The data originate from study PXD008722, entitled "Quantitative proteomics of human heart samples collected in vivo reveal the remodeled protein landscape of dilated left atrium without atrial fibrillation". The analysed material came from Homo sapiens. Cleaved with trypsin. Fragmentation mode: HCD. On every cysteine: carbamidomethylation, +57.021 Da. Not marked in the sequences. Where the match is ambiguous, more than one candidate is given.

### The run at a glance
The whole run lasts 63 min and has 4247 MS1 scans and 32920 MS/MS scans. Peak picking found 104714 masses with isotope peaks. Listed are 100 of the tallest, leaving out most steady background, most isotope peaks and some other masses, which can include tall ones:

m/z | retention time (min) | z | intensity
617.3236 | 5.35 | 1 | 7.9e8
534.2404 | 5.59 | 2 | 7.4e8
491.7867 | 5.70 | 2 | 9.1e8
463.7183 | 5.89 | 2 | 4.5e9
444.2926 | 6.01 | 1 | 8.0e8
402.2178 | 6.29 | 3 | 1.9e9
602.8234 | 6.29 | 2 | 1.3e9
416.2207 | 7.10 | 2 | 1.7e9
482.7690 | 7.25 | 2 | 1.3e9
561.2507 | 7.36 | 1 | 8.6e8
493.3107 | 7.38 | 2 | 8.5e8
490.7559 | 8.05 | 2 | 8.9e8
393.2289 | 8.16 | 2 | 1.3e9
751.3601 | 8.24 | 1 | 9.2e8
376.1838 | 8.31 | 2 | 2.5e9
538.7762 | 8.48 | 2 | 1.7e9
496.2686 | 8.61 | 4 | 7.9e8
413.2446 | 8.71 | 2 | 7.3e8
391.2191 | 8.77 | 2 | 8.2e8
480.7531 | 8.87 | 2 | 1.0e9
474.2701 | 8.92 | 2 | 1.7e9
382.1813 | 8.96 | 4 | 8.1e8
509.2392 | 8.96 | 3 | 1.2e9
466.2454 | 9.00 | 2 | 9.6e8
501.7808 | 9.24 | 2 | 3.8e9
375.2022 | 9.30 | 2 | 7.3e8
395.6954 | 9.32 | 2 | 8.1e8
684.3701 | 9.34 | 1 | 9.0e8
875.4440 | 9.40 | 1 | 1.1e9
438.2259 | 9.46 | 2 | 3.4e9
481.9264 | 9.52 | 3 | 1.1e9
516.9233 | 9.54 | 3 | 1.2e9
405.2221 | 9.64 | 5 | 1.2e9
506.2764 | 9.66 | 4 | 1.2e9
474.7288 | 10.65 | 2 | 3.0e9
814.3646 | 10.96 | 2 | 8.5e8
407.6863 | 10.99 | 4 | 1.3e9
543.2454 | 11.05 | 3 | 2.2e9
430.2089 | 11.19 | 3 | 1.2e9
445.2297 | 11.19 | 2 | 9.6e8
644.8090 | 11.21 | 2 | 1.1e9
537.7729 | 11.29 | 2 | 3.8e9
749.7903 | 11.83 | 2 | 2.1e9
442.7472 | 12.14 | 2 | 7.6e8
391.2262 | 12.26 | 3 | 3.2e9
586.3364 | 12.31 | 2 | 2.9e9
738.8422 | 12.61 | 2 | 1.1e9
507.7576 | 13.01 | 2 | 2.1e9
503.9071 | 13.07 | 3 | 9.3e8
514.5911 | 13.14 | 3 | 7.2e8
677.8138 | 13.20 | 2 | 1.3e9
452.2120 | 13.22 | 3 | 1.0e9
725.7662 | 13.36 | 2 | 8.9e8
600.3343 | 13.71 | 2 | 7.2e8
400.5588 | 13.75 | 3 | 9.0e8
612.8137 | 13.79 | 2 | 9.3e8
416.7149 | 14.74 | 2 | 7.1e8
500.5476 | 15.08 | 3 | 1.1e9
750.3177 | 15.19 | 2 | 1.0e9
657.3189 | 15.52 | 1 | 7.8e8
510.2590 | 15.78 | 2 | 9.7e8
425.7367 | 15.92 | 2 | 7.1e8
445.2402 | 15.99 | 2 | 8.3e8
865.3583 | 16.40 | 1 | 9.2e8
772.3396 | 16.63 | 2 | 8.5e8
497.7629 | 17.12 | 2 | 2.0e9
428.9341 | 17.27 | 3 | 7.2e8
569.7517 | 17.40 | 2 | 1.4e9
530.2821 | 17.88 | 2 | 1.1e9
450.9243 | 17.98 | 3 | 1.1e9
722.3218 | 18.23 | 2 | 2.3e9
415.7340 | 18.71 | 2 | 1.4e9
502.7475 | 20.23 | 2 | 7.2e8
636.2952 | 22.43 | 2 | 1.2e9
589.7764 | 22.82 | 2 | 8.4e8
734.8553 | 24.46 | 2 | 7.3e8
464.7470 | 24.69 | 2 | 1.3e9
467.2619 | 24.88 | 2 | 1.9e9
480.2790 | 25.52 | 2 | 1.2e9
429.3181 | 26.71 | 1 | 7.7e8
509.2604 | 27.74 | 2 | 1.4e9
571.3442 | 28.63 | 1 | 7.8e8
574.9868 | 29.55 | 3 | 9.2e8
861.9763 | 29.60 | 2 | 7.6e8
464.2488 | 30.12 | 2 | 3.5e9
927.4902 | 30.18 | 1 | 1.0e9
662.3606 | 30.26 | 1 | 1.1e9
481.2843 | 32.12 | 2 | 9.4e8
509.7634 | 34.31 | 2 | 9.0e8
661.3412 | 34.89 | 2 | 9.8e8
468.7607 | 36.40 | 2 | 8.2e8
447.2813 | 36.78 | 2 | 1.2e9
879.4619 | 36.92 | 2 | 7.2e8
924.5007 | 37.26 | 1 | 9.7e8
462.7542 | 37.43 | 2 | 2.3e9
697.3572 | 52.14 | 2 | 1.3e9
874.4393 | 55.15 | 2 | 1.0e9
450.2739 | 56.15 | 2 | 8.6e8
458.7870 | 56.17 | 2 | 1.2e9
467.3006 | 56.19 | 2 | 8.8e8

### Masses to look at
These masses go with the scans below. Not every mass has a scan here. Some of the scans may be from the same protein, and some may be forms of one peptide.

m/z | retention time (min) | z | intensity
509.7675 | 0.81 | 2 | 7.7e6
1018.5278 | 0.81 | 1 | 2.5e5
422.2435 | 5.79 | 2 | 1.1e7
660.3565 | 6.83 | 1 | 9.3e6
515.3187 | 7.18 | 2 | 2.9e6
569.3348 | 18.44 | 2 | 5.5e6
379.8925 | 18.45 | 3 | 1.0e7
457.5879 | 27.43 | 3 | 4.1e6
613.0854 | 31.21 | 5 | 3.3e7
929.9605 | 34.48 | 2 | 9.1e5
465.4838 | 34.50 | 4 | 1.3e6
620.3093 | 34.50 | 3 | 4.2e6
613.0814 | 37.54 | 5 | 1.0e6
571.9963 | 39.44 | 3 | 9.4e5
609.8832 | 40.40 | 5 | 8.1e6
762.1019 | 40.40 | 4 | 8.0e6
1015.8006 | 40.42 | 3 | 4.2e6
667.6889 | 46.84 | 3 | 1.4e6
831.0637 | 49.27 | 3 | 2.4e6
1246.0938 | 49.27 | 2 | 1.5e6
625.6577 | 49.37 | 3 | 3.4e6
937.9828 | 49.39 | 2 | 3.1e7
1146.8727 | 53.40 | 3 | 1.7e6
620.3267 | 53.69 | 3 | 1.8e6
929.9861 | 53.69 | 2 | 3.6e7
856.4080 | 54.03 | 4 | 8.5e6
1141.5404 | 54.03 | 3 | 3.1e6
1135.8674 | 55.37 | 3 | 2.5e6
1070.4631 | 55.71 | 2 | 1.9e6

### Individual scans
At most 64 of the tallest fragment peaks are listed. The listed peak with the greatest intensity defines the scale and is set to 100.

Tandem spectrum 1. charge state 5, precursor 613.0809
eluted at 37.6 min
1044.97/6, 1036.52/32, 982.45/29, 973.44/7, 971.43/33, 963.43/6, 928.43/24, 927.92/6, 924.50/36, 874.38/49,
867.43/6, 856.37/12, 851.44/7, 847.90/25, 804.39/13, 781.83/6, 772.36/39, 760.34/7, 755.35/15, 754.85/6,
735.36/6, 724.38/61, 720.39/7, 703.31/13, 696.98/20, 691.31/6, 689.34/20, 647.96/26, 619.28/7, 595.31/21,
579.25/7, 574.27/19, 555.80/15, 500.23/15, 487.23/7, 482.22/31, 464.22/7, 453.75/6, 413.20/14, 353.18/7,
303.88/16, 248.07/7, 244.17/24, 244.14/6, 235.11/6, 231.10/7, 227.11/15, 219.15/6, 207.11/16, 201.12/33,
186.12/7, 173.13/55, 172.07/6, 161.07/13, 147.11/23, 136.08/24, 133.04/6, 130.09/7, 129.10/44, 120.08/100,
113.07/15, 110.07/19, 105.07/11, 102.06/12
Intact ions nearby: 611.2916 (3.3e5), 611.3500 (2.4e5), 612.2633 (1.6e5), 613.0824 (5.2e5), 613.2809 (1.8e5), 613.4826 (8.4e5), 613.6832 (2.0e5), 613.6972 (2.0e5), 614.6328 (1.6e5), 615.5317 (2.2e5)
Assignments:
E immonium: 102.06
H immonium: 110.07
F immonium: 120.08
y1-H2O: 129.10
y1-NH3: 130.09
C(cam) immonium: 133.04
Y immonium: 136.08
y1: 147.11
internal GN: 172.07
internal FS-CO: 207.11
b2-NH3: 227.11
internal FS: 235.11
b2: 244.14
internal SC: 248.07
y7(2+): 464.22
b8(2+): 487.23
b4: 574.27
y16(3+): 647.96
y11(2+): 689.34
y17(3+): 696.98
b5: 703.31
y12(2+): 754.85
b6: 760.34
y6-H2O: 772.36
y13(2+): 804.39
y14(2+): 847.90
b7-H2O: 856.37
b7: 874.38
y15(2+): 927.92
y16(2+): 971.43
b8: 973.44
y17(2+): 1044.97
Likeliest peptide: SRW[Oxidation]QEGNVFSCSVMHEALHNHYTQK [moderate, 75%]
Source protein: Immunoglobulin heavy constant gamma 4 (IGHG4, P01861), if the peptide is right

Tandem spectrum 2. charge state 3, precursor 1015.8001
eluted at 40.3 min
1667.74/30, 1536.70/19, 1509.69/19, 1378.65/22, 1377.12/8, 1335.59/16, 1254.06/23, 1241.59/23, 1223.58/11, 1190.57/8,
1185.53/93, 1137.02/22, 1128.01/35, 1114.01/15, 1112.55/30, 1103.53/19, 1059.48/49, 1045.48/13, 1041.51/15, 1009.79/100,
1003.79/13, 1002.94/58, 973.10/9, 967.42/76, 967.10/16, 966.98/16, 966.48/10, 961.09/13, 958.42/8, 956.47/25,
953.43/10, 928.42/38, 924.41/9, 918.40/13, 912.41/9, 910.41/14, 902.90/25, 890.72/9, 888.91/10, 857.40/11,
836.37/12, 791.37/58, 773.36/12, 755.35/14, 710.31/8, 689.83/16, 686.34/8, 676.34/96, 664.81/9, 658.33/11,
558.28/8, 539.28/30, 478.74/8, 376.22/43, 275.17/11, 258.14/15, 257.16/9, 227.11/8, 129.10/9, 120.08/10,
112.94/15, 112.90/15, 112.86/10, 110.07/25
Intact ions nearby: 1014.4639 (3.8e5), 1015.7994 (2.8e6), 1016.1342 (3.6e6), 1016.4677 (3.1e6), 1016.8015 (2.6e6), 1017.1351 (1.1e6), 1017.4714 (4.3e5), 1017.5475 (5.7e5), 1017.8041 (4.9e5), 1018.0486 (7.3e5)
Assignments:
H immonium: 110.07
F immonium: 120.08
y1-H2O: 129.10
b2-NH3: 227.11
y2-H2O: 257.16
y2-NH3: 258.14
y2: 275.17
y3: 376.22
b8(2+): 478.74
y4: 539.28
b4: 558.28
y5-H2O: 658.33
y5: 676.34
b5: 686.34
b12-H2O(2+): 710.31
y6-NH3: 773.36
b7: 857.40
b15(2+): 902.90
y7-NH3: 910.41
b8: 956.47
b16-H2O(2+): 958.42
b16(2+): 967.42
b17(2+): 1002.94
parent-NH3(3+): 1009.79
b18(2+): 1059.48
b9: 1103.53
b19(2+): 1128.01
b10: 1190.57
y10-NH3: 1223.58
b23-NH3(2+): 1377.12
b13: 1536.70
b14: 1667.74
Likeliest peptide: SRWQQGNVFSCSVMHEALHNHYTQK selected as M+1 [strong, 90%]
Source protein: Immunoglobulin gamma-1 heavy chain (P0DOX5) (or a close relative)

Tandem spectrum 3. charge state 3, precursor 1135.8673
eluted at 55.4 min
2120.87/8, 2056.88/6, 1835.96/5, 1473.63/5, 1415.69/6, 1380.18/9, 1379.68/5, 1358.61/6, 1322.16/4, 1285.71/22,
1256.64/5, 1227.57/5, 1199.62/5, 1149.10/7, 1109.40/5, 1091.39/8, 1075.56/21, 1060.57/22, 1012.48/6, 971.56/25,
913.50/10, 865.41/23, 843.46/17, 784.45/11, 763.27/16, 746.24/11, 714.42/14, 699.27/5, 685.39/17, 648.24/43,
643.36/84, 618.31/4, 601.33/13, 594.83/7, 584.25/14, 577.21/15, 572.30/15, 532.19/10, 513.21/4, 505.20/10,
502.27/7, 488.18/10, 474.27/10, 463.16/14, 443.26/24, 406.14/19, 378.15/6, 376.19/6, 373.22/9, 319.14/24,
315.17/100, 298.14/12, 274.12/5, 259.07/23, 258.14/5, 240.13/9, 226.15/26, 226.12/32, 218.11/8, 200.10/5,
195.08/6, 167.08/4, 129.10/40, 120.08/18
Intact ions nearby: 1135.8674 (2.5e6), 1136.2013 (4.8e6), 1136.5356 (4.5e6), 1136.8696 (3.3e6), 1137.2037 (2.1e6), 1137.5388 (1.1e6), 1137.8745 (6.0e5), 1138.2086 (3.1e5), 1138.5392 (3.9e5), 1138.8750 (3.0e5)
Assignments:
F immonium: 120.08
b2-CH4SO: 195.08
y2-H2O: 200.10
y2: 218.11
internal PQ: 226.12
internal PK: 226.15
internal EK-H2O: 240.13
internal EK: 258.14
b2: 259.07
y3-NH3: 298.14
y3: 315.17
internal FGN: 319.14
internal PKF: 373.22
internal FEV: 376.19
a3: 378.15
b3: 406.14
y4: 443.26
b4: 463.16
internal PTFK: 474.27
internal PKFE: 502.27
b5-CH4SO: 513.21
y5: 572.30
b5: 577.21
b6-CH4SO: 584.25
y10(2+): 594.83
internal PKFEV: 601.33
y11(2+): 643.36
b6: 648.24
y6: 685.39
b7-CH4SO: 699.27
internal PKFEVI: 714.42
b7-NH3: 746.24
b7: 763.27
y7: 784.45
y8: 913.50
y9: 1060.57
y18(2+): 1075.56
b10-H2O: 1091.39
b10: 1109.40
y19(2+): 1149.10
y20(2+): 1199.62
y21(2+): 1256.64
y11: 1285.71
y22(2+): 1322.16
y23(2+): 1379.68
y23(2+) iso1: 1380.18
b18-CH4SO: 2056.88
b18: 2120.87
Likeliest peptide: [Gln->pyro-Glu]-QM[Oxidation]FGNADMNTFPTFKFEDPKFEVIEKPQA [very strong, 99%]
Source protein: ATP synthase peripheral stalk subunit F6, mitochondrial (ATP5PF, P18859)

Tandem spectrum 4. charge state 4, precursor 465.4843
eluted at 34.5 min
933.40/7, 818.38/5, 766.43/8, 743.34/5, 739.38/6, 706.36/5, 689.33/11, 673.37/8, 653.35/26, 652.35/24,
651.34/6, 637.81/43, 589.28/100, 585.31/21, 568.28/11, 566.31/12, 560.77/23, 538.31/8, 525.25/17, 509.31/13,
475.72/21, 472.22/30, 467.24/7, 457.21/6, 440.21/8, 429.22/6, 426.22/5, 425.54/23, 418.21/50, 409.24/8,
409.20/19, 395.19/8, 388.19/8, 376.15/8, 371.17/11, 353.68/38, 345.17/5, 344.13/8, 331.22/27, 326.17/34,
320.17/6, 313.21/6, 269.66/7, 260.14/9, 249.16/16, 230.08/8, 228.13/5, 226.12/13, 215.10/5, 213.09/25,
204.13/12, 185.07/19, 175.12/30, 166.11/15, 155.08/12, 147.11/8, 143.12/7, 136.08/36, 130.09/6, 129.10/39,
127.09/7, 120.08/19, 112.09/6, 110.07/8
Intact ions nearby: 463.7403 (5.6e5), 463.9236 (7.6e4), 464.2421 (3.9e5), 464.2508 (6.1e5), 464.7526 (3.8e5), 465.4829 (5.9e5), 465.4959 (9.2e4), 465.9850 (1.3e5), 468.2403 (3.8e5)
Assignments:
R-NH3 immonium: 112.09
internal PG-CO: 127.09
Y immonium: 136.08
internal PG: 155.08
y2(2+): 166.11
y1: 175.12
internal PD: 213.09
internal VD: 215.10
internal PGA: 226.12
internal GAV: 228.13
b2: 260.14
y2-H2O: 313.21
internal PDL: 326.17
y2: 331.22
internal MPD: 344.13
y5-NH3(2+): 345.17
y5(2+): 353.68
internal PYD: 376.15
y6-H2O(2+): 409.20
y6(2+): 418.21
y11(3+): 425.54
y3-NH3: 429.22
internal PGAVD: 440.21
internal MPDL: 457.21
b4: 472.22
y7(2+): 475.72
y8(2+): 525.25
y9(2+): 560.77
b5-NH3: 568.28
b5: 585.31
y10(2+): 589.28
y11(2+): 637.81
y5-NH3: 689.33
y5: 706.36
b7: 739.38
y6-NH3: 818.38
y7-NH3: 933.40
Likeliest peptide: KMPDLPGAVDEPYDRR [very strong, 99%]
Source protein: Kynurenine--oxoglutarate transaminase 1 (KYAT1, Q16773)

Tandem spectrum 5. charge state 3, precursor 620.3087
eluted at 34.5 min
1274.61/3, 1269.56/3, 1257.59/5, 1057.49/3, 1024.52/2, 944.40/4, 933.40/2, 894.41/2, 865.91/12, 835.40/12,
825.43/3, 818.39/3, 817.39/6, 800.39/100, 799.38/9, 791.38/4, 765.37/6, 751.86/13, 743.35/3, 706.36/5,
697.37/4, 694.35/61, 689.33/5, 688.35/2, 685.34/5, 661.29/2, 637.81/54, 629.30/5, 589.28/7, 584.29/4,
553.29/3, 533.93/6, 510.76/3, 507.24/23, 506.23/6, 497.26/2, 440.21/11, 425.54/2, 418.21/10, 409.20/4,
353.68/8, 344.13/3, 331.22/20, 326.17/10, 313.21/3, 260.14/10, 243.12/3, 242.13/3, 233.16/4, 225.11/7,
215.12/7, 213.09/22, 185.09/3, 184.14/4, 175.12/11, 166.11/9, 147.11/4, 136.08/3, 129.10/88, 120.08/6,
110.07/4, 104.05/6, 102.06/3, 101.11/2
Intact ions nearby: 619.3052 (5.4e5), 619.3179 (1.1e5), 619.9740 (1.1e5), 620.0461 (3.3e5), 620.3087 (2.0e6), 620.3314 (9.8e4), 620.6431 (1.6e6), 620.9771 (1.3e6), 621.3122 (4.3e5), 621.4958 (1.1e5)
The same neutral mass as scan 4, at another charge and at about the same time. Recurring here: that scan's y1, y2, y2(2+), y5, y5(2+), y6(2+), y10(2+) and y11(2+).
Assignments:
a1: 101.11
E immonium: 102.06
M immonium: 104.05
Y immonium: 136.08
y2(2+): 166.11
y1: 175.12
internal PD-CO: 185.09
internal PD: 213.09
b2-H2O: 242.13
b2-NH3: 243.12
b2: 260.14
y2-H2O: 313.21
internal PDL: 326.17
y2: 331.22
internal MPD: 344.13
y5(2+): 353.68
y6-H2O(2+): 409.20
y6(2+): 418.21
internal PGAVD: 440.21
y14(3+): 533.93
y10(2+): 589.28
y11-NH3(2+): 629.30
y11(2+): 637.81
y12-H2O(2+): 685.34
y5-H2O: 688.35
y5-NH3: 689.33
y12(2+): 694.35
y5: 706.36
y13-NH3(2+): 743.35
y13(2+): 751.86
y14-H2O(2+): 791.38
y14(2+): 800.39
y6-H2O: 817.39
y6-NH3: 818.39
y6: 835.40
y15(2+): 865.91
y7-NH3: 933.40
b10: 1024.52
y11-NH3: 1257.59
y11: 1274.61
Likeliest peptide: KMPDLPGAVDEPYDRR [very strong, 99%]
Source protein: Kynurenine--oxoglutarate transaminase 1 (KYAT1, Q16773)

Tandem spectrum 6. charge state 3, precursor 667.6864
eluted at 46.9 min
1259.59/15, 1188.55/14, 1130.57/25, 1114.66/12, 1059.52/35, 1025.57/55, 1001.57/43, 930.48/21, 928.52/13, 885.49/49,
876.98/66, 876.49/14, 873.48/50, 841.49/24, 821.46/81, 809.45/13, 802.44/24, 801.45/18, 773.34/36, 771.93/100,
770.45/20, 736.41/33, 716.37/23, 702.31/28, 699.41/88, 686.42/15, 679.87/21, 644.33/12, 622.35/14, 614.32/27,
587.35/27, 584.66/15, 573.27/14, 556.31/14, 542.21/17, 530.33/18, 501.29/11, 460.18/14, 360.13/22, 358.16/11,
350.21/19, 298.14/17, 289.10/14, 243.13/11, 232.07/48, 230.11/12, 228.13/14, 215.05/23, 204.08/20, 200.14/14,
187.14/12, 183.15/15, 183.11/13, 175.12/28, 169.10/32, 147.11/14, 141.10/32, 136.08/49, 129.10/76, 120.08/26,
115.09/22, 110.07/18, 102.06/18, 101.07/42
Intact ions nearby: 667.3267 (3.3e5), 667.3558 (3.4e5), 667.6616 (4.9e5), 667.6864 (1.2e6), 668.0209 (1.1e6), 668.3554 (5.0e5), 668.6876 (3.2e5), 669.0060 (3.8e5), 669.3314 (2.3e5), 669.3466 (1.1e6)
Assignments:
Q immonium: 101.07
E immonium: 102.06
y1: 175.12
a2: 204.08
b2: 232.07
internal LDE: 358.16
b3: 360.13
y8(2+): 501.29
y10(2+): 622.35
y11(2+): 679.87
y12(2+): 736.41
y13(2+): 771.93
y6: 802.44
y14(2+): 821.46
y7: 873.48
y15-H2O(2+): 876.49
y15-NH3(2+): 876.98
y15(2+): 885.49
y8: 1001.57
y9: 1114.66
Likeliest peptide: ACQVALDEIKAEIEKQR [very strong, 99%]
Source protein: Brefeldin A-inhibited guanine nucleotide-exchange protein 2 (ARFGEF2, Q9Y6D5)

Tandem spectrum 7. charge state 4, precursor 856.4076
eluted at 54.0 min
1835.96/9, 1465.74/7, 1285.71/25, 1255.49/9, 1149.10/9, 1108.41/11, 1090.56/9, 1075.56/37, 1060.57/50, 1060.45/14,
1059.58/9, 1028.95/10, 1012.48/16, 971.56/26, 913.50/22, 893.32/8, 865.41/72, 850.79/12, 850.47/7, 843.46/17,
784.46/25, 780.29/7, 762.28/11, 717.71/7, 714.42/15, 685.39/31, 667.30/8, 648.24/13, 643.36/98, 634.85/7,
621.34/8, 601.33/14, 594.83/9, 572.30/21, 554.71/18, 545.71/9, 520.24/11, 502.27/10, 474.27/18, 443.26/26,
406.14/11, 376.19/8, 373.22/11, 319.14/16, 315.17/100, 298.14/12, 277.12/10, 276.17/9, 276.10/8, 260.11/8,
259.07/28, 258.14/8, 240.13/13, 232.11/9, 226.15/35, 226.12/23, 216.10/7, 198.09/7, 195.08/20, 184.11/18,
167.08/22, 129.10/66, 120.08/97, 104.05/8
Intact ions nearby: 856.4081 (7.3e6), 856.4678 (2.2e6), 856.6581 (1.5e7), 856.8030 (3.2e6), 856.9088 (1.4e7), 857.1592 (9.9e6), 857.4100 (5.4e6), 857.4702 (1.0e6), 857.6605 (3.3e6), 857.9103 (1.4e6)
Relative to scan 3, the neutral mass is about 17.02 Da heavier. Shared peaks include scan 3's y7, y8, y9, y10(2+), y11, y11(2+), y18(2+) and y19(2+). Shifted by that mass: scan 3's b2 to 276.10, b7 to 780.29.
Assignments:
M immonium: 104.05
F immonium: 120.08
internal NT-H2O: 198.09
internal NT: 216.10
internal PQ: 226.12
internal PK: 226.15
internal EK-H2O: 240.13
internal EK: 258.14
b2-NH3: 259.07
b2: 276.10
internal FK: 276.17
internal FE: 277.12
y3-NH3: 298.14
y3: 315.17
internal FGN: 319.14
internal PKF: 373.22
internal FEV: 376.19
b3-NH3: 406.14
y4: 443.26
internal PTFK: 474.27
internal PKFE: 502.27
internal KFED: 520.24
y5: 572.30
y10(2+): 594.83
internal PKFEV: 601.33
internal PTFKF: 621.34
y11-NH3(2+): 634.85
y11(2+): 643.36
b6-NH3: 648.24
y6: 685.39
internal PKFEVI: 714.42
b7-H2O: 762.28
b7: 780.29
y7: 784.46
b8-H2O: 893.32
y8: 913.50
b18-H2O(2+): 1060.45
y9: 1060.57
y18(2+): 1075.56
b10-H2O: 1108.41
y19(2+): 1149.10
b11-H2O: 1255.49
y11: 1285.71
Likeliest peptide: QM[Oxidation]FGNADMNTFPTFKFEDPKFEVIEKPQA [strong, 90%]
Source protein: ATP synthase peripheral stalk subunit F6, mitochondrial (ATP5PF, P18859)

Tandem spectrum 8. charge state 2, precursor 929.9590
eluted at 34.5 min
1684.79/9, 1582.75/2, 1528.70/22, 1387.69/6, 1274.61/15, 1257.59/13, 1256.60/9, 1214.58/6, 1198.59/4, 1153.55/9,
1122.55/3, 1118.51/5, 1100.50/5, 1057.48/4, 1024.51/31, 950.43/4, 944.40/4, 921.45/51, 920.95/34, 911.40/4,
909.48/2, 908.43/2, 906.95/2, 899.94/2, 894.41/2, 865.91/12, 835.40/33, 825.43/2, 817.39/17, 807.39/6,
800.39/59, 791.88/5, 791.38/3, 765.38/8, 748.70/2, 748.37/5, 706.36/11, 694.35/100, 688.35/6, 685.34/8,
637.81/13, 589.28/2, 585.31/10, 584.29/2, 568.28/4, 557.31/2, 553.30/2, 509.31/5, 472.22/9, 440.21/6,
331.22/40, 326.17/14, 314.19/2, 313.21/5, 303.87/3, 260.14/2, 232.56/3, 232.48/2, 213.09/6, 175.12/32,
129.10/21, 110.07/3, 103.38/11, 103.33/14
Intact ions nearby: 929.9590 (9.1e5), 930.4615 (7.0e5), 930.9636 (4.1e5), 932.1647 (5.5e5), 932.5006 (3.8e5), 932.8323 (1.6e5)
The same neutral mass as scan 5, at another charge and at about the same time. Recurring here: scan 5's y5, y6, y10(2+), y11, y11(2+), y12(2+), y14(2+) and y15(2+).
Assignments:
y1: 175.12
internal PD: 213.09
b2: 260.14
y2-H2O: 313.21
y2-NH3: 314.19
internal PDL: 326.17
y2: 331.22
internal PGAVD: 440.21
b4: 472.22
a5: 557.31
b5-NH3: 568.28
b5: 585.31
y10(2+): 589.28
y11(2+): 637.81
y12-H2O(2+): 685.34
y5-H2O: 688.35
y12(2+): 694.35
y5: 706.36
y14-H2O(2+): 791.38
y14-NH3(2+): 791.88
y14(2+): 800.39
y6-H2O: 817.39
y6: 835.40
y15(2+): 865.91
b9: 909.48
parent-H2O(2+): 920.95
parent-NH3(2+): 921.45
y7: 950.43
b10: 1024.51
b11: 1153.55
y11-H2O: 1256.60
y11-NH3: 1257.59
y11: 1274.61
y12: 1387.69
b14: 1528.70
y14-NH3: 1582.75
b15: 1684.79
Likeliest peptide: KMPDLPGAVDEPYDRR [very strong, 99%]
Source protein: Kynurenine--oxoglutarate transaminase 1 (KYAT1, Q16773)

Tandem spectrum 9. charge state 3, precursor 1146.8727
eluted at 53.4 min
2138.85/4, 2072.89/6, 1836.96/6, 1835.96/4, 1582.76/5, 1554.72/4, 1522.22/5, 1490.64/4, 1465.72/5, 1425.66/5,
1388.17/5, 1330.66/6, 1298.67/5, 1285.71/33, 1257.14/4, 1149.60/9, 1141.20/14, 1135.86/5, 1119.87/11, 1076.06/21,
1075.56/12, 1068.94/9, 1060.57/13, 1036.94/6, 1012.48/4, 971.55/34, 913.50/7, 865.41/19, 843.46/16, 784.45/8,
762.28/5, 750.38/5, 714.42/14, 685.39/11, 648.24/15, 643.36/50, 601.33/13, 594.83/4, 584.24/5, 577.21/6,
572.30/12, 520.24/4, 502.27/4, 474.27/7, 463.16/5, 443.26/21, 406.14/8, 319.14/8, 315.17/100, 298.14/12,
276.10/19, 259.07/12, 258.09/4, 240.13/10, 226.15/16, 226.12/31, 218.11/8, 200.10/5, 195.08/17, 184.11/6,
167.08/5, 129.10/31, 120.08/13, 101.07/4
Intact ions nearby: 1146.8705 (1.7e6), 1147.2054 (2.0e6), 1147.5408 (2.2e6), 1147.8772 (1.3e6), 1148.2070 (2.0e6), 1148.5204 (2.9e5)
Against scan 7, this peptide measures about 15.99 Da heavier. Shared peaks include scan 7's y6, y7, y8, y9, y10(2+), y11, y11(2+) and y18(2+).
Assignments:
a1: 101.07
F immonium: 120.08
y2-H2O: 200.10
y2: 218.11
internal PQ: 226.12
internal PK: 226.15
b2-H2O: 258.09
b2-NH3: 259.07
b2: 276.10
y3-NH3: 298.14
y3: 315.17
internal FGN: 319.14
b3-NH3: 406.14
y4: 443.26
b4-NH3: 463.16
internal PTFK: 474.27
internal PKFE: 502.27
internal KFED: 520.24
y5: 572.30
b5-NH3: 577.21
y10(2+): 594.83
internal PKFEV: 601.33
y11(2+): 643.36
b6-NH3: 648.24
y6: 685.39
internal PKFEVI: 714.42
internal PTFKFE: 750.38
b7-H2O: 762.28
y7: 784.45
y8: 913.50
y9: 1060.57
b18-NH3(2+): 1068.94
y18(2+): 1075.56
y18(2+) iso1: 1076.06
parent-NH3(3+): 1141.20
y11: 1285.71
Likeliest peptide: QM[Oxidation]FGNADM[Oxidation]NTFPTFKFEDPKFEVIEKPQA [strong, 90%]
Source protein: ATP synthase peripheral stalk subunit F6, mitochondrial (ATP5PF, P18859)

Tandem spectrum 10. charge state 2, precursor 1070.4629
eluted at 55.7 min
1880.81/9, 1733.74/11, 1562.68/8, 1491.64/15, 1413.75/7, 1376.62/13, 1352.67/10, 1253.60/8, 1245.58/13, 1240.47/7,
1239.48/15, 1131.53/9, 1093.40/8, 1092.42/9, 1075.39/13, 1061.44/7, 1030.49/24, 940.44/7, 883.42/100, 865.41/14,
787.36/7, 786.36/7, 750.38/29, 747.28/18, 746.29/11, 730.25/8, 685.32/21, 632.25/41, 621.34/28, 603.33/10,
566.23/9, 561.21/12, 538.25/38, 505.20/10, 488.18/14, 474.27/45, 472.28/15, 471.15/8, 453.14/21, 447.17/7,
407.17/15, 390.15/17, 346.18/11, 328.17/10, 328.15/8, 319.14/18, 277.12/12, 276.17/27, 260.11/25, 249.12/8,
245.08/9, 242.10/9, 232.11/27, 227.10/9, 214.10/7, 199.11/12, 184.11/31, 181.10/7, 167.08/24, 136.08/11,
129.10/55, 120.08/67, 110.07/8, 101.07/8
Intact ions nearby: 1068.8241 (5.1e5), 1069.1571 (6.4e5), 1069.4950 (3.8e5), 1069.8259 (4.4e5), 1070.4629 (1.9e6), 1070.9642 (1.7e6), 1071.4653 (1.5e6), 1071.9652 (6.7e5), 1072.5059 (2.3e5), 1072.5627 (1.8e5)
Assignments:
a1: 101.07
F immonium: 120.08
internal PT-H2O: 181.10
internal PT: 199.11
a2: 232.11
b2-H2O: 242.10
y2-H2O: 245.08
internal TF: 249.12
b2: 260.11
internal FK: 276.17
internal FE: 277.12
internal FGN: 319.14
internal TFP: 346.18
b3-NH3: 390.15
b3: 407.17
b4-NH3: 447.17
internal PTFK: 474.27
y4: 538.25
b5-NH3: 561.21
internal PTFKF: 621.34
b6-NH3: 632.25
y5: 685.32
b7-H2O: 746.29
b7-NH3: 747.28
internal PTFKFE: 750.38
y6: 786.36
y7-H2O: 865.41
y7: 883.42
y8: 1030.49
b10-H2O: 1092.42
b10-NH3: 1093.40
y9: 1131.53
b11-H2O: 1239.48
b11-NH3: 1240.47
y10: 1245.58
y11: 1376.62
y12: 1491.64
y13: 1562.68
y15: 1733.74
y16: 1880.81
Likeliest peptide: QMFGNADMNTFPTFKFED [very strong, 99%]
Source protein: ATP synthase peripheral stalk subunit F6, mitochondrial (ATP5PF, P18859)

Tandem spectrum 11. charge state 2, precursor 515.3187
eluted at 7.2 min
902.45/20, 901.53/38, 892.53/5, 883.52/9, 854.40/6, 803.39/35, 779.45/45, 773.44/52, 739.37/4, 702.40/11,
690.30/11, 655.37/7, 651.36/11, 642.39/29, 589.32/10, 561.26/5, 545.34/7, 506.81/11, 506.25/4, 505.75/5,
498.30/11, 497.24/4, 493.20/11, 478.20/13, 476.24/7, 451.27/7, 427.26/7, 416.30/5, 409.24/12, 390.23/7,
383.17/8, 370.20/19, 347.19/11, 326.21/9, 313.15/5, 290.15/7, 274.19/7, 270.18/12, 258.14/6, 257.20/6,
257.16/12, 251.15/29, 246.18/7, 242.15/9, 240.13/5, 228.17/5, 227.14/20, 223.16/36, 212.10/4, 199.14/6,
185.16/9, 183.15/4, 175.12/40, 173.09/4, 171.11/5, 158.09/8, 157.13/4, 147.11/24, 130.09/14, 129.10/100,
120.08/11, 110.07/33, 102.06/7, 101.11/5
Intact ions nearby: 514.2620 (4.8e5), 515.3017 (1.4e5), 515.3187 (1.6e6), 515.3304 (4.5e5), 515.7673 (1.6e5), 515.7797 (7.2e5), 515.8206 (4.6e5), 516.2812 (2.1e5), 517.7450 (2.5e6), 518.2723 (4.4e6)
Assignments:
a1: 101.11
E immonium: 102.06
y1-H2O: 129.10
y1-NH3: 130.09
y1: 147.11
b2: 257.20
y2-H2O: 258.14
y3: 347.19
internal ALIE: 427.26
y8(2+): 451.27
y4: 476.24
parent-NH3(2+): 506.81
y5: 589.32
y6: 702.40
y7: 773.44
b8: 883.52
y8: 901.53
Likeliest peptide: KKALIEAEK [very strong, 99%]
Source protein: Erlin-2 (ERLIN2, O94905)
Likely also present: KVIEEEQR, 2+, precursor 515.78. Ions: y1 175.12, b2 228.17, y4 561.26, y5 690.30, y6 803.39, y7 902.45

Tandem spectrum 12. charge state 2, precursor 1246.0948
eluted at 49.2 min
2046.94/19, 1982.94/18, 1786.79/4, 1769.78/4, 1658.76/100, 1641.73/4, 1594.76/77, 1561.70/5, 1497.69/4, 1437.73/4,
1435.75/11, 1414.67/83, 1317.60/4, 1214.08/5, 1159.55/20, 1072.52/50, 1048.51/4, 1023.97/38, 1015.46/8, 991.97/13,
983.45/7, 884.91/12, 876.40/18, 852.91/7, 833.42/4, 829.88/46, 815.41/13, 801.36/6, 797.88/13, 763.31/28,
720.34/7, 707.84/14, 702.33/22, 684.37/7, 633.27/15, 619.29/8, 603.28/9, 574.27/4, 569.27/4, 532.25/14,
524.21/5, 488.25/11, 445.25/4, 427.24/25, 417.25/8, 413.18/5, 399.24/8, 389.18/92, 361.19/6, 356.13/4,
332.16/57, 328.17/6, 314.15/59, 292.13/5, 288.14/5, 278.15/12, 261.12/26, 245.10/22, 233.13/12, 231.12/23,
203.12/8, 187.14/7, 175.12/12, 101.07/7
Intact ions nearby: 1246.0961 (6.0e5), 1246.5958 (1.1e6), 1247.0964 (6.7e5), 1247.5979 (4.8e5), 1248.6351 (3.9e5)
Assignments:
Q immonium: 101.07
y1: 175.12
a2: 203.12
b2: 231.12
internal PY-CO: 233.13
internal PM[Oxidation]: 245.10
internal PY: 261.12
internal YQ: 292.13
b3-H2O: 314.15
b3: 332.16
internal PYQ: 389.18
internal PM[Oxidation]PA: 413.18
a4: 417.25
b4-H2O: 427.24
b4: 445.25
y5: 532.25
y6: 603.28
internal PYQPM[Oxidation]: 633.27
y14(2+): 707.84
y7: 763.31
y16-CH4SO(2+): 797.88
b7-H2O: 815.41
y16(2+): 829.88
b7: 833.42
y8: 876.40
y17-H2O(2+): 884.91
y19-CH4SO(2+): 991.97
y19-NH3(2+): 1015.46
y19(2+): 1023.97
y10: 1072.52
y11: 1159.55
y14: 1414.67
y15: 1561.70
y16-CH4SO: 1594.76
y16-NH3: 1641.73
y16: 1658.76
y17-NH3: 1769.78
y19-CH4SO: 1982.94
y19: 2046.94
Likeliest peptide: VMTIPYQPM[Oxidation]PASSPVICAGGQDR [very strong, 99%]
Source protein: Poly(rC)-binding protein 1 (PCBP1, Q15365)

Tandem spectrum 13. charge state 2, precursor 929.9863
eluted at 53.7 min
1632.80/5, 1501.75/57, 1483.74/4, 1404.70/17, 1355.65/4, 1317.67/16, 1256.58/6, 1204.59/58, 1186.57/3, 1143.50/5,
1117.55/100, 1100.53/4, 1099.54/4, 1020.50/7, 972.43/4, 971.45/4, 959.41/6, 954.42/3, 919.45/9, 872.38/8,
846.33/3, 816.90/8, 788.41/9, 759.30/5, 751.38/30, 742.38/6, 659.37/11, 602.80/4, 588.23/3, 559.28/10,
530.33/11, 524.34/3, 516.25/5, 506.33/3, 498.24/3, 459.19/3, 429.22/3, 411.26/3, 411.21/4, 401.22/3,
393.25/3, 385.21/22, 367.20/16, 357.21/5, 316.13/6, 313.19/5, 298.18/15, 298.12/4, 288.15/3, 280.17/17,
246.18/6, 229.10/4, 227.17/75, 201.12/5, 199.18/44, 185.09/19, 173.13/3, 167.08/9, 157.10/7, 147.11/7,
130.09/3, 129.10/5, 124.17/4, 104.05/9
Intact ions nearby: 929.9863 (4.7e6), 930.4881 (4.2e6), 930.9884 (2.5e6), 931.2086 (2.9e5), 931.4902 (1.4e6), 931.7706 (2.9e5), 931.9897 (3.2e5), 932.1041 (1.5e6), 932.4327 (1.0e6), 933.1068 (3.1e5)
Assignments:
M immonium: 104.05
y1-H2O: 129.10
y1-NH3: 130.09
y1: 147.11
internal PS-CO: 157.10
internal PS-H2O: 167.08
internal SL-CO: 173.13
internal PS: 185.09
a2: 199.18
internal SL: 201.12
b2: 227.17
internal MP: 229.10
y2: 246.18
internal PSL-H2O: 280.17
internal SLS: 288.15
internal MPS-H2O: 298.12
internal PSL: 298.18
internal MPS: 316.13
internal PSLS: 385.21
internal LMPS: 429.22
internal PTME: 459.19
y5: 530.33
y10(2+): 559.28
internal PTMEE: 588.23
y11(2+): 602.80
y6: 659.37
y14-H2O(2+): 742.38
y14(2+): 751.38
y7: 788.41
y15(2+): 816.90
y8: 919.45
y9: 1020.50
y10-H2O: 1099.54
y10-NH3: 1100.53
y10: 1117.55
y11-H2O: 1186.57
y11: 1204.59
y12: 1317.67
y13: 1404.70
y14-H2O: 1483.74
y14: 1501.75
y15: 1632.80
Likeliest peptide: ILMPSLSPTMEEGNIVK [very strong, 99%]
Source protein: Pyruvate dehydrogenase protein X component, mitochondrial (PDHX, O00330)

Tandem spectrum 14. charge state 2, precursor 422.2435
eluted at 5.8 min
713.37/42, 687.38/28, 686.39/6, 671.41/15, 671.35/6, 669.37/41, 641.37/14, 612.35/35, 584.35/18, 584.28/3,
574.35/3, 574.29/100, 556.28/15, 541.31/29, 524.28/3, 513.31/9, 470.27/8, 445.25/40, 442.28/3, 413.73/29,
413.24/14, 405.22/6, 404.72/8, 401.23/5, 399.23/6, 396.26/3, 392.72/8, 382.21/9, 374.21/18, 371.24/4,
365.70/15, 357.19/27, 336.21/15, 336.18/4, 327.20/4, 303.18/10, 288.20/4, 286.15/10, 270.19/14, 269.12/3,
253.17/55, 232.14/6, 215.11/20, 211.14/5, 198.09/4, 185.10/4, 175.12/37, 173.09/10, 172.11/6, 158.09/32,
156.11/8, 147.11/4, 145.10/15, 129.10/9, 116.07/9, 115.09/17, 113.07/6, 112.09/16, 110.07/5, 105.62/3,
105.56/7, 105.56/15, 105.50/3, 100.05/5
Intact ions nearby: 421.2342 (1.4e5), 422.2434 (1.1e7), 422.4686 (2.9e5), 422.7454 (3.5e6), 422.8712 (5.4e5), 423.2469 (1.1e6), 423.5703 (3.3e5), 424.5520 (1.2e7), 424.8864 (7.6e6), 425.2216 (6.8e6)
Assignments:
R-NH3 immonium: 112.09
y1-NH3: 158.09
y1: 175.12
y2-NH3: 215.11
y2: 232.14
b2-NH3: 253.17
b2: 270.19
y3-NH3: 286.15
y3: 303.18
y4-NH3: 357.19
y7(2+): 365.70
a3: 371.24
y4: 374.21
b3-NH3: 382.21
b3: 399.23
parent-H2O(2+): 413.24
parent-NH3(2+): 413.73
a4: 442.28
y5: 445.25
b4: 470.27
a5: 513.31
b5-NH3: 524.28
b5: 541.31
y6-H2O: 556.28
y6: 574.29
a6: 584.35
b6: 612.35
a7: 641.37
b7: 669.37
y7-NH3: 713.37
Likeliest peptide: LREAAAGR [very strong, 99%]
Source protein: Spectrin beta chain, erythrocytic (SPTB, P11277)

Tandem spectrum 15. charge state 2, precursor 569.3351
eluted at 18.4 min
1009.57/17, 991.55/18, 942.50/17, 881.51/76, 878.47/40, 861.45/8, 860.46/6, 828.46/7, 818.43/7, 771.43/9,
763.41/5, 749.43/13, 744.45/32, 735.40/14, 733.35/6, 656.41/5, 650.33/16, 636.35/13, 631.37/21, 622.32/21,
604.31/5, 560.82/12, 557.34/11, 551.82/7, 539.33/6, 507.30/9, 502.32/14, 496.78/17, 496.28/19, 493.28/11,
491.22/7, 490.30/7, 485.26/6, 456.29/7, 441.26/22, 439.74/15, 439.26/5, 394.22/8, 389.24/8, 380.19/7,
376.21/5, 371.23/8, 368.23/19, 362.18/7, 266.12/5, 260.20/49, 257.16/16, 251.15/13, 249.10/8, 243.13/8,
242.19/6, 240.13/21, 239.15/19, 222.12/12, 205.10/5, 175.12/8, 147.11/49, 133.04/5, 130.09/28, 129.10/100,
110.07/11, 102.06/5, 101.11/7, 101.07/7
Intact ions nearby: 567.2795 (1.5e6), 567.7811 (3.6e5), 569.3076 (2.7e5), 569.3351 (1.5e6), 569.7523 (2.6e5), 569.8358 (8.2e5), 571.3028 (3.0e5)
Assignments:
Q immonium: 101.07
a1: 101.11
E immonium: 102.06
H immonium: 110.07
y1-H2O: 129.10
y1-NH3: 130.09
y1: 147.11
b2-H2O: 239.15
b2-NH3: 240.13
y2-H2O: 242.19
internal LE: 243.13
internal HL: 251.15
b2: 257.16
y2: 260.20
internal QH: 266.12
internal HLE-H2O: 362.18
y3-H2O: 371.23
b3-H2O: 376.21
internal HLE: 380.19
y3: 389.24
b3: 394.22
b7(2+): 439.74
y7(2+): 441.26
internal LEIE: 485.26
internal HLEI: 493.28
b8(2+): 496.28
y8-NH3(2+): 496.78
y4: 502.32
b4: 507.30
parent-NH3(2+): 560.82
y5: 631.37
b5: 636.35
y6: 744.45
b6: 749.43
b7-H2O: 860.46
b7-NH3: 861.45
b7: 878.47
y7: 881.51
b8: 991.55
y8: 1009.57
Likeliest peptide: KQHLEIELK [very strong, 99%]
Source protein: Desmoplakin (DSP, P15924)
Likely also present: SRVITVDGNICTGKGK, 3+, precursor 568.97. Ions: b4 456.29, y5 490.30, b5 557.34, y6 650.33, b6 656.41, y7 763.41, b7 771.43, b8 828.46, b9 942.50

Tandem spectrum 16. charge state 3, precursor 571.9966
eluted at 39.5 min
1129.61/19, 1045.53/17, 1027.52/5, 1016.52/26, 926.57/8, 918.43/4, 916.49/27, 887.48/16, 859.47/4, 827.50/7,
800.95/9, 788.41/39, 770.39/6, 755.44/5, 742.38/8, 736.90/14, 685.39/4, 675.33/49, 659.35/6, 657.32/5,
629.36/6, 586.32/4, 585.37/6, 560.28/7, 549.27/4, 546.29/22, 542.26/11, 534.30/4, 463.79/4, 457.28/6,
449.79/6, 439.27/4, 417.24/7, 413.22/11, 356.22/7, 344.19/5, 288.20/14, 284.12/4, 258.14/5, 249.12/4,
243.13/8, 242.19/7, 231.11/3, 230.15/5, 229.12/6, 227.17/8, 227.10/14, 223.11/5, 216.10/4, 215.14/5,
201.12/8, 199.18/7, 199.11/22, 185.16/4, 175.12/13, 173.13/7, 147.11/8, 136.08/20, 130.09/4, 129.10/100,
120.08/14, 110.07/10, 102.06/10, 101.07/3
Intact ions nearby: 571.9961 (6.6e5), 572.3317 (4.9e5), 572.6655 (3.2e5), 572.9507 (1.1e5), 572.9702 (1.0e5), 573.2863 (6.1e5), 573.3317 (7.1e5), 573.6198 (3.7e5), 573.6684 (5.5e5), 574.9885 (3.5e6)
Assignments:
E immonium: 102.06
y1: 175.12
b2: 242.19
y2: 288.20
internal KNT: 344.19
y3: 417.24
b4-H2O: 439.27
b4: 457.28
b8(2+): 463.79
y13(3+): 534.30
y4: 546.29
b5: 585.37
y10(2+): 629.36
y5-H2O: 657.32
y5: 675.33
y12(2+): 736.90
y6: 788.41
y13(2+): 800.95
b7: 827.50
y7: 887.48
b8: 926.57
y8: 1016.52
y9: 1129.61
Likeliest peptide: LKNTKIEVLEEELR [very strong, 99%]
Source protein: Desmoplakin (DSP, P15924)

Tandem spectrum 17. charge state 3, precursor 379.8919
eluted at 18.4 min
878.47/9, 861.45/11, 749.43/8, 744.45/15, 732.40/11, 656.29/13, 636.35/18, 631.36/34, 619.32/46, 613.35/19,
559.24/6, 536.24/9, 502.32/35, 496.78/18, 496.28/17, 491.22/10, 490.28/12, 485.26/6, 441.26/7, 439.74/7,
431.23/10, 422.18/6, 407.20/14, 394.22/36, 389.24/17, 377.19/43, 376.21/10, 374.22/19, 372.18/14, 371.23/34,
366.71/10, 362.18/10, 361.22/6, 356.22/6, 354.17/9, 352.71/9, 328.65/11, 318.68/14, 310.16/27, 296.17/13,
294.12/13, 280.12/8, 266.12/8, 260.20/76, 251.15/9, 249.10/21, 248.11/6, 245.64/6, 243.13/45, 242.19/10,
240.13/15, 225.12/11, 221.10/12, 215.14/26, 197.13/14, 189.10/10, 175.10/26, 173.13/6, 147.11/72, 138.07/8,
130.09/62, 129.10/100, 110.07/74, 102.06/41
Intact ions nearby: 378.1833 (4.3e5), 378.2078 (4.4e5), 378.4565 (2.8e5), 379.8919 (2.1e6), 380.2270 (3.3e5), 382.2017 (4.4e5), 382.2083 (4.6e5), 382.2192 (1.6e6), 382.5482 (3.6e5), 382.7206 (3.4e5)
The same neutral mass as scan 15, at another charge and at about the same time. The peaks in common include scan 15's b8(2+), y1, y2, y3, y4, y5, y6 and y7(2+).
Assignments:
E immonium: 102.06
H immonium: 110.07
y1-H2O: 129.10
y1-NH3: 130.09
y1: 147.11
b3-NH3(2+): 189.10
internal LE-CO: 215.14
internal LE-H2O: 225.12
b2-NH3: 240.13
y2-H2O: 242.19
internal LE: 243.13
b4-NH3(2+): 245.64
internal HL: 251.15
y2: 260.20
internal QH: 266.12
b5-NH3(2+): 310.16
b5(2+): 318.68
internal EIE-H2O: 354.17
internal LEI: 356.22
b6-NH3(2+): 366.71
y3-H2O: 371.23
internal EIE: 372.18
parent-NH3(3+): 374.22
b3-H2O: 376.21
b3-NH3: 377.19
y3: 389.24
b3: 394.22
b7-NH3(2+): 431.23
b7(2+): 439.74
y7(2+): 441.26
internal LEIE: 485.26
b4-NH3: 490.28
b8(2+): 496.28
y8-NH3(2+): 496.78
y4: 502.32
y5-H2O: 613.35
b5-NH3: 619.32
y5: 631.36
b5: 636.35
b6-NH3: 732.40
y6: 744.45
b6: 749.43
b7-NH3: 861.45
b7: 878.47
Likeliest peptide: KQHLEIELK [very strong, 99%]
Source protein: Desmoplakin (DSP, P15924)

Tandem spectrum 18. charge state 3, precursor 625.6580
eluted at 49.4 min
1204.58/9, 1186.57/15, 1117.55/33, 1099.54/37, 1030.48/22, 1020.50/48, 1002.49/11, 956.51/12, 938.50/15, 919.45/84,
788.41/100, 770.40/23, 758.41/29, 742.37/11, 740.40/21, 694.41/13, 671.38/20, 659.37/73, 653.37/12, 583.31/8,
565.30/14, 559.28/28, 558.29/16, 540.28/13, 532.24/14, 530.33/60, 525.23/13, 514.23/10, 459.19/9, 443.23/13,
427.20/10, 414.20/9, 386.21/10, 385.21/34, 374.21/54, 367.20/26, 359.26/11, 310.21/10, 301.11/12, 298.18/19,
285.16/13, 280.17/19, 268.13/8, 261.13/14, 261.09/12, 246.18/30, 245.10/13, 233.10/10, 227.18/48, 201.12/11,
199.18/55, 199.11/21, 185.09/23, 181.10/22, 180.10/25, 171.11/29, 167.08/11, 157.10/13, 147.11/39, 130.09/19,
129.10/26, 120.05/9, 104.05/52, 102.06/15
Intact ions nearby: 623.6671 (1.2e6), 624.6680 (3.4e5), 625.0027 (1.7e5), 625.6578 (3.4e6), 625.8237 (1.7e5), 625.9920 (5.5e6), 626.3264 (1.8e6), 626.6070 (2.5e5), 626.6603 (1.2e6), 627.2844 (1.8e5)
Against scan 13, this peptide measures about 15.99 Da heavier. The peaks in common include that scan's y5, y6, y7, y8, y9, y10, y10(2+) and y11.
Assignments:
E immonium: 102.06
M immonium: 104.05
y1-H2O: 129.10
y1-NH3: 130.09
y1: 147.11
internal PS-CO: 157.10
internal PS-H2O: 167.08
internal PT-CO: 171.11
internal PT-H2O: 181.10
internal PS: 185.09
internal PT: 199.11
a2: 199.18
internal SL: 201.12
b2: 227.18
internal TM: 233.10
internal M[Oxidation]P: 245.10
y2: 246.18
internal ME: 261.09
internal LM[Oxidation]: 261.13
internal PSL-H2O: 280.17
internal GNI: 285.16
internal PSL: 298.18
internal EGN: 301.11
b3-CH4SO: 310.21
y3: 359.26
b3: 374.21
internal PSLS: 385.21
internal EGNI: 414.20
internal PTME: 459.19
y5: 530.33
b5-H2O: 540.28
b5: 558.29
y10(2+): 559.28
internal PSLSPT: 583.31
b6-H2O: 653.37
y6: 659.37
b6: 671.38
b7-CH4SO: 694.41
b7-H2O: 740.40
y14-H2O(2+): 742.37
b7: 758.41
y7-H2O: 770.40
y7: 788.41
y8: 919.45
b9-H2O: 938.50
b9: 956.51
y9-H2O: 1002.49
y9: 1020.50
y10-H2O: 1099.54
y10: 1117.55
y11-H2O: 1186.57
y11: 1204.58
Likeliest peptide: ILM[Oxidation]PSLSPTMEEGNIVK [very strong, 99%]
Source protein: Pyruvate dehydrogenase protein X component, mitochondrial (PDHX, O00330)

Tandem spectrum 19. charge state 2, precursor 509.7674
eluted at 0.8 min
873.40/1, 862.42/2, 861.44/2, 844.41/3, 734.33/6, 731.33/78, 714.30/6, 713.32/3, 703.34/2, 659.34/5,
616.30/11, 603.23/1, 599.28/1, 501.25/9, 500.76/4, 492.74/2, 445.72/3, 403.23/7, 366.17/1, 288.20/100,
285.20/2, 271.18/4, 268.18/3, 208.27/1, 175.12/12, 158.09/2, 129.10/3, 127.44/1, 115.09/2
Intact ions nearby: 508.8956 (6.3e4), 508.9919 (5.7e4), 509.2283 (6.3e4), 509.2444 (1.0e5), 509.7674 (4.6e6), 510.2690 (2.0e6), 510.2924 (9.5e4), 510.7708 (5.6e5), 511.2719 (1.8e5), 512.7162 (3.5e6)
Assignments:
y1-NH3: 158.09
y1: 175.12
b2-NH3: 268.18
y2-NH3: 271.18
b2: 285.20
y2: 288.20
b6(2+): 366.17
y3: 403.23
y7(2+): 445.72
parent-H2O(2+): 500.76
parent-NH3(2+): 501.25
b5-NH3: 599.28
b5: 616.30
a6: 703.34
b6-H2O: 713.32
b6-NH3: 714.30
b6: 731.33
y6: 734.33
b7: 844.41
y7-NH3: 873.40
Likeliest peptide: KRSEDDLR [very strong, 99%]
Source protein: Desmoplakin (DSP, P15924)

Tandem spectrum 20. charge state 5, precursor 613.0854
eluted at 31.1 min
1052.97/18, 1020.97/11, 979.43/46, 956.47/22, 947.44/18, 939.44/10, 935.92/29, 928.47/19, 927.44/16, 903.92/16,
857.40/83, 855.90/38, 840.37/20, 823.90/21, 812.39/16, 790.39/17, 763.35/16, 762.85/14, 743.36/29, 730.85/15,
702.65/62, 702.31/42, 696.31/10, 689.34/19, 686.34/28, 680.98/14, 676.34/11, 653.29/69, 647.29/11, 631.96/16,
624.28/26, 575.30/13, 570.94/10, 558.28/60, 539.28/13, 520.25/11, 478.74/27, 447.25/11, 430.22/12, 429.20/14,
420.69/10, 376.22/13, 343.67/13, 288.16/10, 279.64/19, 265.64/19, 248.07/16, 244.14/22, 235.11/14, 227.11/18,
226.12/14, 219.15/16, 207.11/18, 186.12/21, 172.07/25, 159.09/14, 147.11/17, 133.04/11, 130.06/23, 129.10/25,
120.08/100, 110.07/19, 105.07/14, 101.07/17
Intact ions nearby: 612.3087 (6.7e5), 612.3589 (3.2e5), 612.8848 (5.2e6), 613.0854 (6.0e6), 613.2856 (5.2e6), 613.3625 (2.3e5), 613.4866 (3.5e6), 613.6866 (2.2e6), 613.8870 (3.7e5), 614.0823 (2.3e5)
Assignments:
Q immonium: 101.07
H immonium: 110.07
F immonium: 120.08
y1-H2O: 129.10
C(cam) immonium: 133.04
y1: 147.11
W immonium: 159.09
internal GN: 172.07
internal FS-CO: 207.11
y5(3+): 226.12
b2-NH3: 227.11
internal FS: 235.11
b2: 244.14
internal SC: 248.07
b4(2+): 279.64
b5(2+): 343.67
y3: 376.22
b7-NH3(2+): 420.69
b7(2+): 429.20
b3: 430.22
b8(2+): 478.74
y4: 539.28
b4: 558.28
y14(3+): 570.94
y15(3+): 624.28
y16(3+): 653.29
y5: 676.34
b5: 686.34
y11(2+): 689.34
y17(3+): 702.31
y17(3+) iso1: 702.65
y12-CH4SO(2+): 730.85
b6: 743.36
y12(2+): 762.85
y12(2+) iso1: 763.35
y6: 790.39
y13(2+): 812.39
y14-CH4SO(2+): 823.90
b7-NH3: 840.37
y14(2+): 855.90
b7: 857.40
y15-CH4SO(2+): 903.92
y7: 927.44
a8: 928.47
y15(2+): 935.92
b8-NH3: 939.44
y16-CH4SO(2+): 947.44
b8: 956.47
y16(2+): 979.43
y17-CH4SO(2+): 1020.97
y17(2+): 1052.97
Likeliest peptide: SRWQQGNVFSCSVM[Oxidation]HEALHNHYTQK selected as M+1 [strong, 90%]
Source protein: Immunoglobulin gamma-1 heavy chain (P0DOX5) (or a close relative)

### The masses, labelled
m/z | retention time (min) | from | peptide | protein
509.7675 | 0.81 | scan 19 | KRSEDDLR | DSP
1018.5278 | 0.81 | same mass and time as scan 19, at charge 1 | KRSEDDLR | DSP
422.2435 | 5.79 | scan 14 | LREAAAGR | SPTB
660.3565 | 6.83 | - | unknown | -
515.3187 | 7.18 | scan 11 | KKALIEAEK | ERLIN2
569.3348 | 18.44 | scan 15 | KQHLEIELK | DSP
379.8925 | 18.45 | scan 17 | KQHLEIELK | DSP
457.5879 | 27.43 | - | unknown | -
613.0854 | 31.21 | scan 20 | SRWQQGNVFSCSVM[Oxidation]HEALHNHYTQK selected as M+1 | Immunoglobulin gamma-1 heavy chain (P0DOX5) (or a close relative)
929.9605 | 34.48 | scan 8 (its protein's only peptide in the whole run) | KMPDLPGAVDEPYDRR | KYAT1 (rests on one peptide)
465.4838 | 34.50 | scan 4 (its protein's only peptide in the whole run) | KMPDLPGAVDEPYDRR | KYAT1 (rests on one peptide)
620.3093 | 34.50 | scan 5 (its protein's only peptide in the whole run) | KMPDLPGAVDEPYDRR | KYAT1 (rests on one peptide)
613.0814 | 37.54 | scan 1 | SRW[Oxidation]QEGNVFSCSVMHEALHNHYTQK (uncertain) | IGHG4, if the peptide is right
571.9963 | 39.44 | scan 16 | LKNTKIEVLEEELR | DSP
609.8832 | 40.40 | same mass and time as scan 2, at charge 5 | SRWQQGNVFSCSVMHEALHNHYTQK selected as M+1 | Immunoglobulin gamma-1 heavy chain (P0DOX5) (or a close relative)
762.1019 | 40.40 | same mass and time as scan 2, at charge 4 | SRWQQGNVFSCSVMHEALHNHYTQK selected as M+1 | Immunoglobulin gamma-1 heavy chain (P0DOX5) (or a close relative)
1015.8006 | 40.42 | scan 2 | SRWQQGNVFSCSVMHEALHNHYTQK selected as M+1 | Immunoglobulin gamma-1 heavy chain (P0DOX5) (or a close relative)
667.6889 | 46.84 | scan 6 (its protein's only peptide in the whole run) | ACQVALDEIKAEIEKQR | ARFGEF2 (rests on one peptide)
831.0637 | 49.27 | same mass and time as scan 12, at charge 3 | VMTIPYQPM[Oxidation]PASSPVICAGGQDR | PCBP1
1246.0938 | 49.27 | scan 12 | VMTIPYQPM[Oxidation]PASSPVICAGGQDR | PCBP1
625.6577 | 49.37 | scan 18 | ILM[Oxidation]PSLSPTMEEGNIVK | PDHX
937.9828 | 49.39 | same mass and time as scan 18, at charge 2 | ILM[Oxidation]PSLSPTMEEGNIVK | PDHX
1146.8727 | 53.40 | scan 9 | QM[Oxidation]FGNADM[Oxidation]NTFPTFKFEDPKFEVIEKPQA | ATP5PF
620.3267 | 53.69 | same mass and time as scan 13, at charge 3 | ILMPSLSPTMEEGNIVK | PDHX
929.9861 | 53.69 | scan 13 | ILMPSLSPTMEEGNIVK | PDHX
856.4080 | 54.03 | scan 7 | QM[Oxidation]FGNADMNTFPTFKFEDPKFEVIEKPQA | ATP5PF
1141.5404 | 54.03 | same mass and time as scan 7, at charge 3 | QM[Oxidation]FGNADMNTFPTFKFEDPKFEVIEKPQA | ATP5PF
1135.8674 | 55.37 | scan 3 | [Gln->pyro-Glu]-QM[Oxidation]FGNADMNTFPTFKFEDPKFEVIEKPQA | ATP5PF
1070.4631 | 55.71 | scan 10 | QMFGNADMNTFPTFKFED | ATP5PF

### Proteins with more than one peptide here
- Scans 3, 7, 9 and 10: 2 peptides of ATP synthase peripheral stalk subunit F6, mitochondrial (ATP5PF, P18859). These scans cover residues 80-108 of its 108 residues.
- Scans 15, 16, 17 and 19: 3 peptides of Desmoplakin (DSP, P15924). These scans cover residues 1029-1042, 1288-1296 and 1627-1634 of its 2871 residues.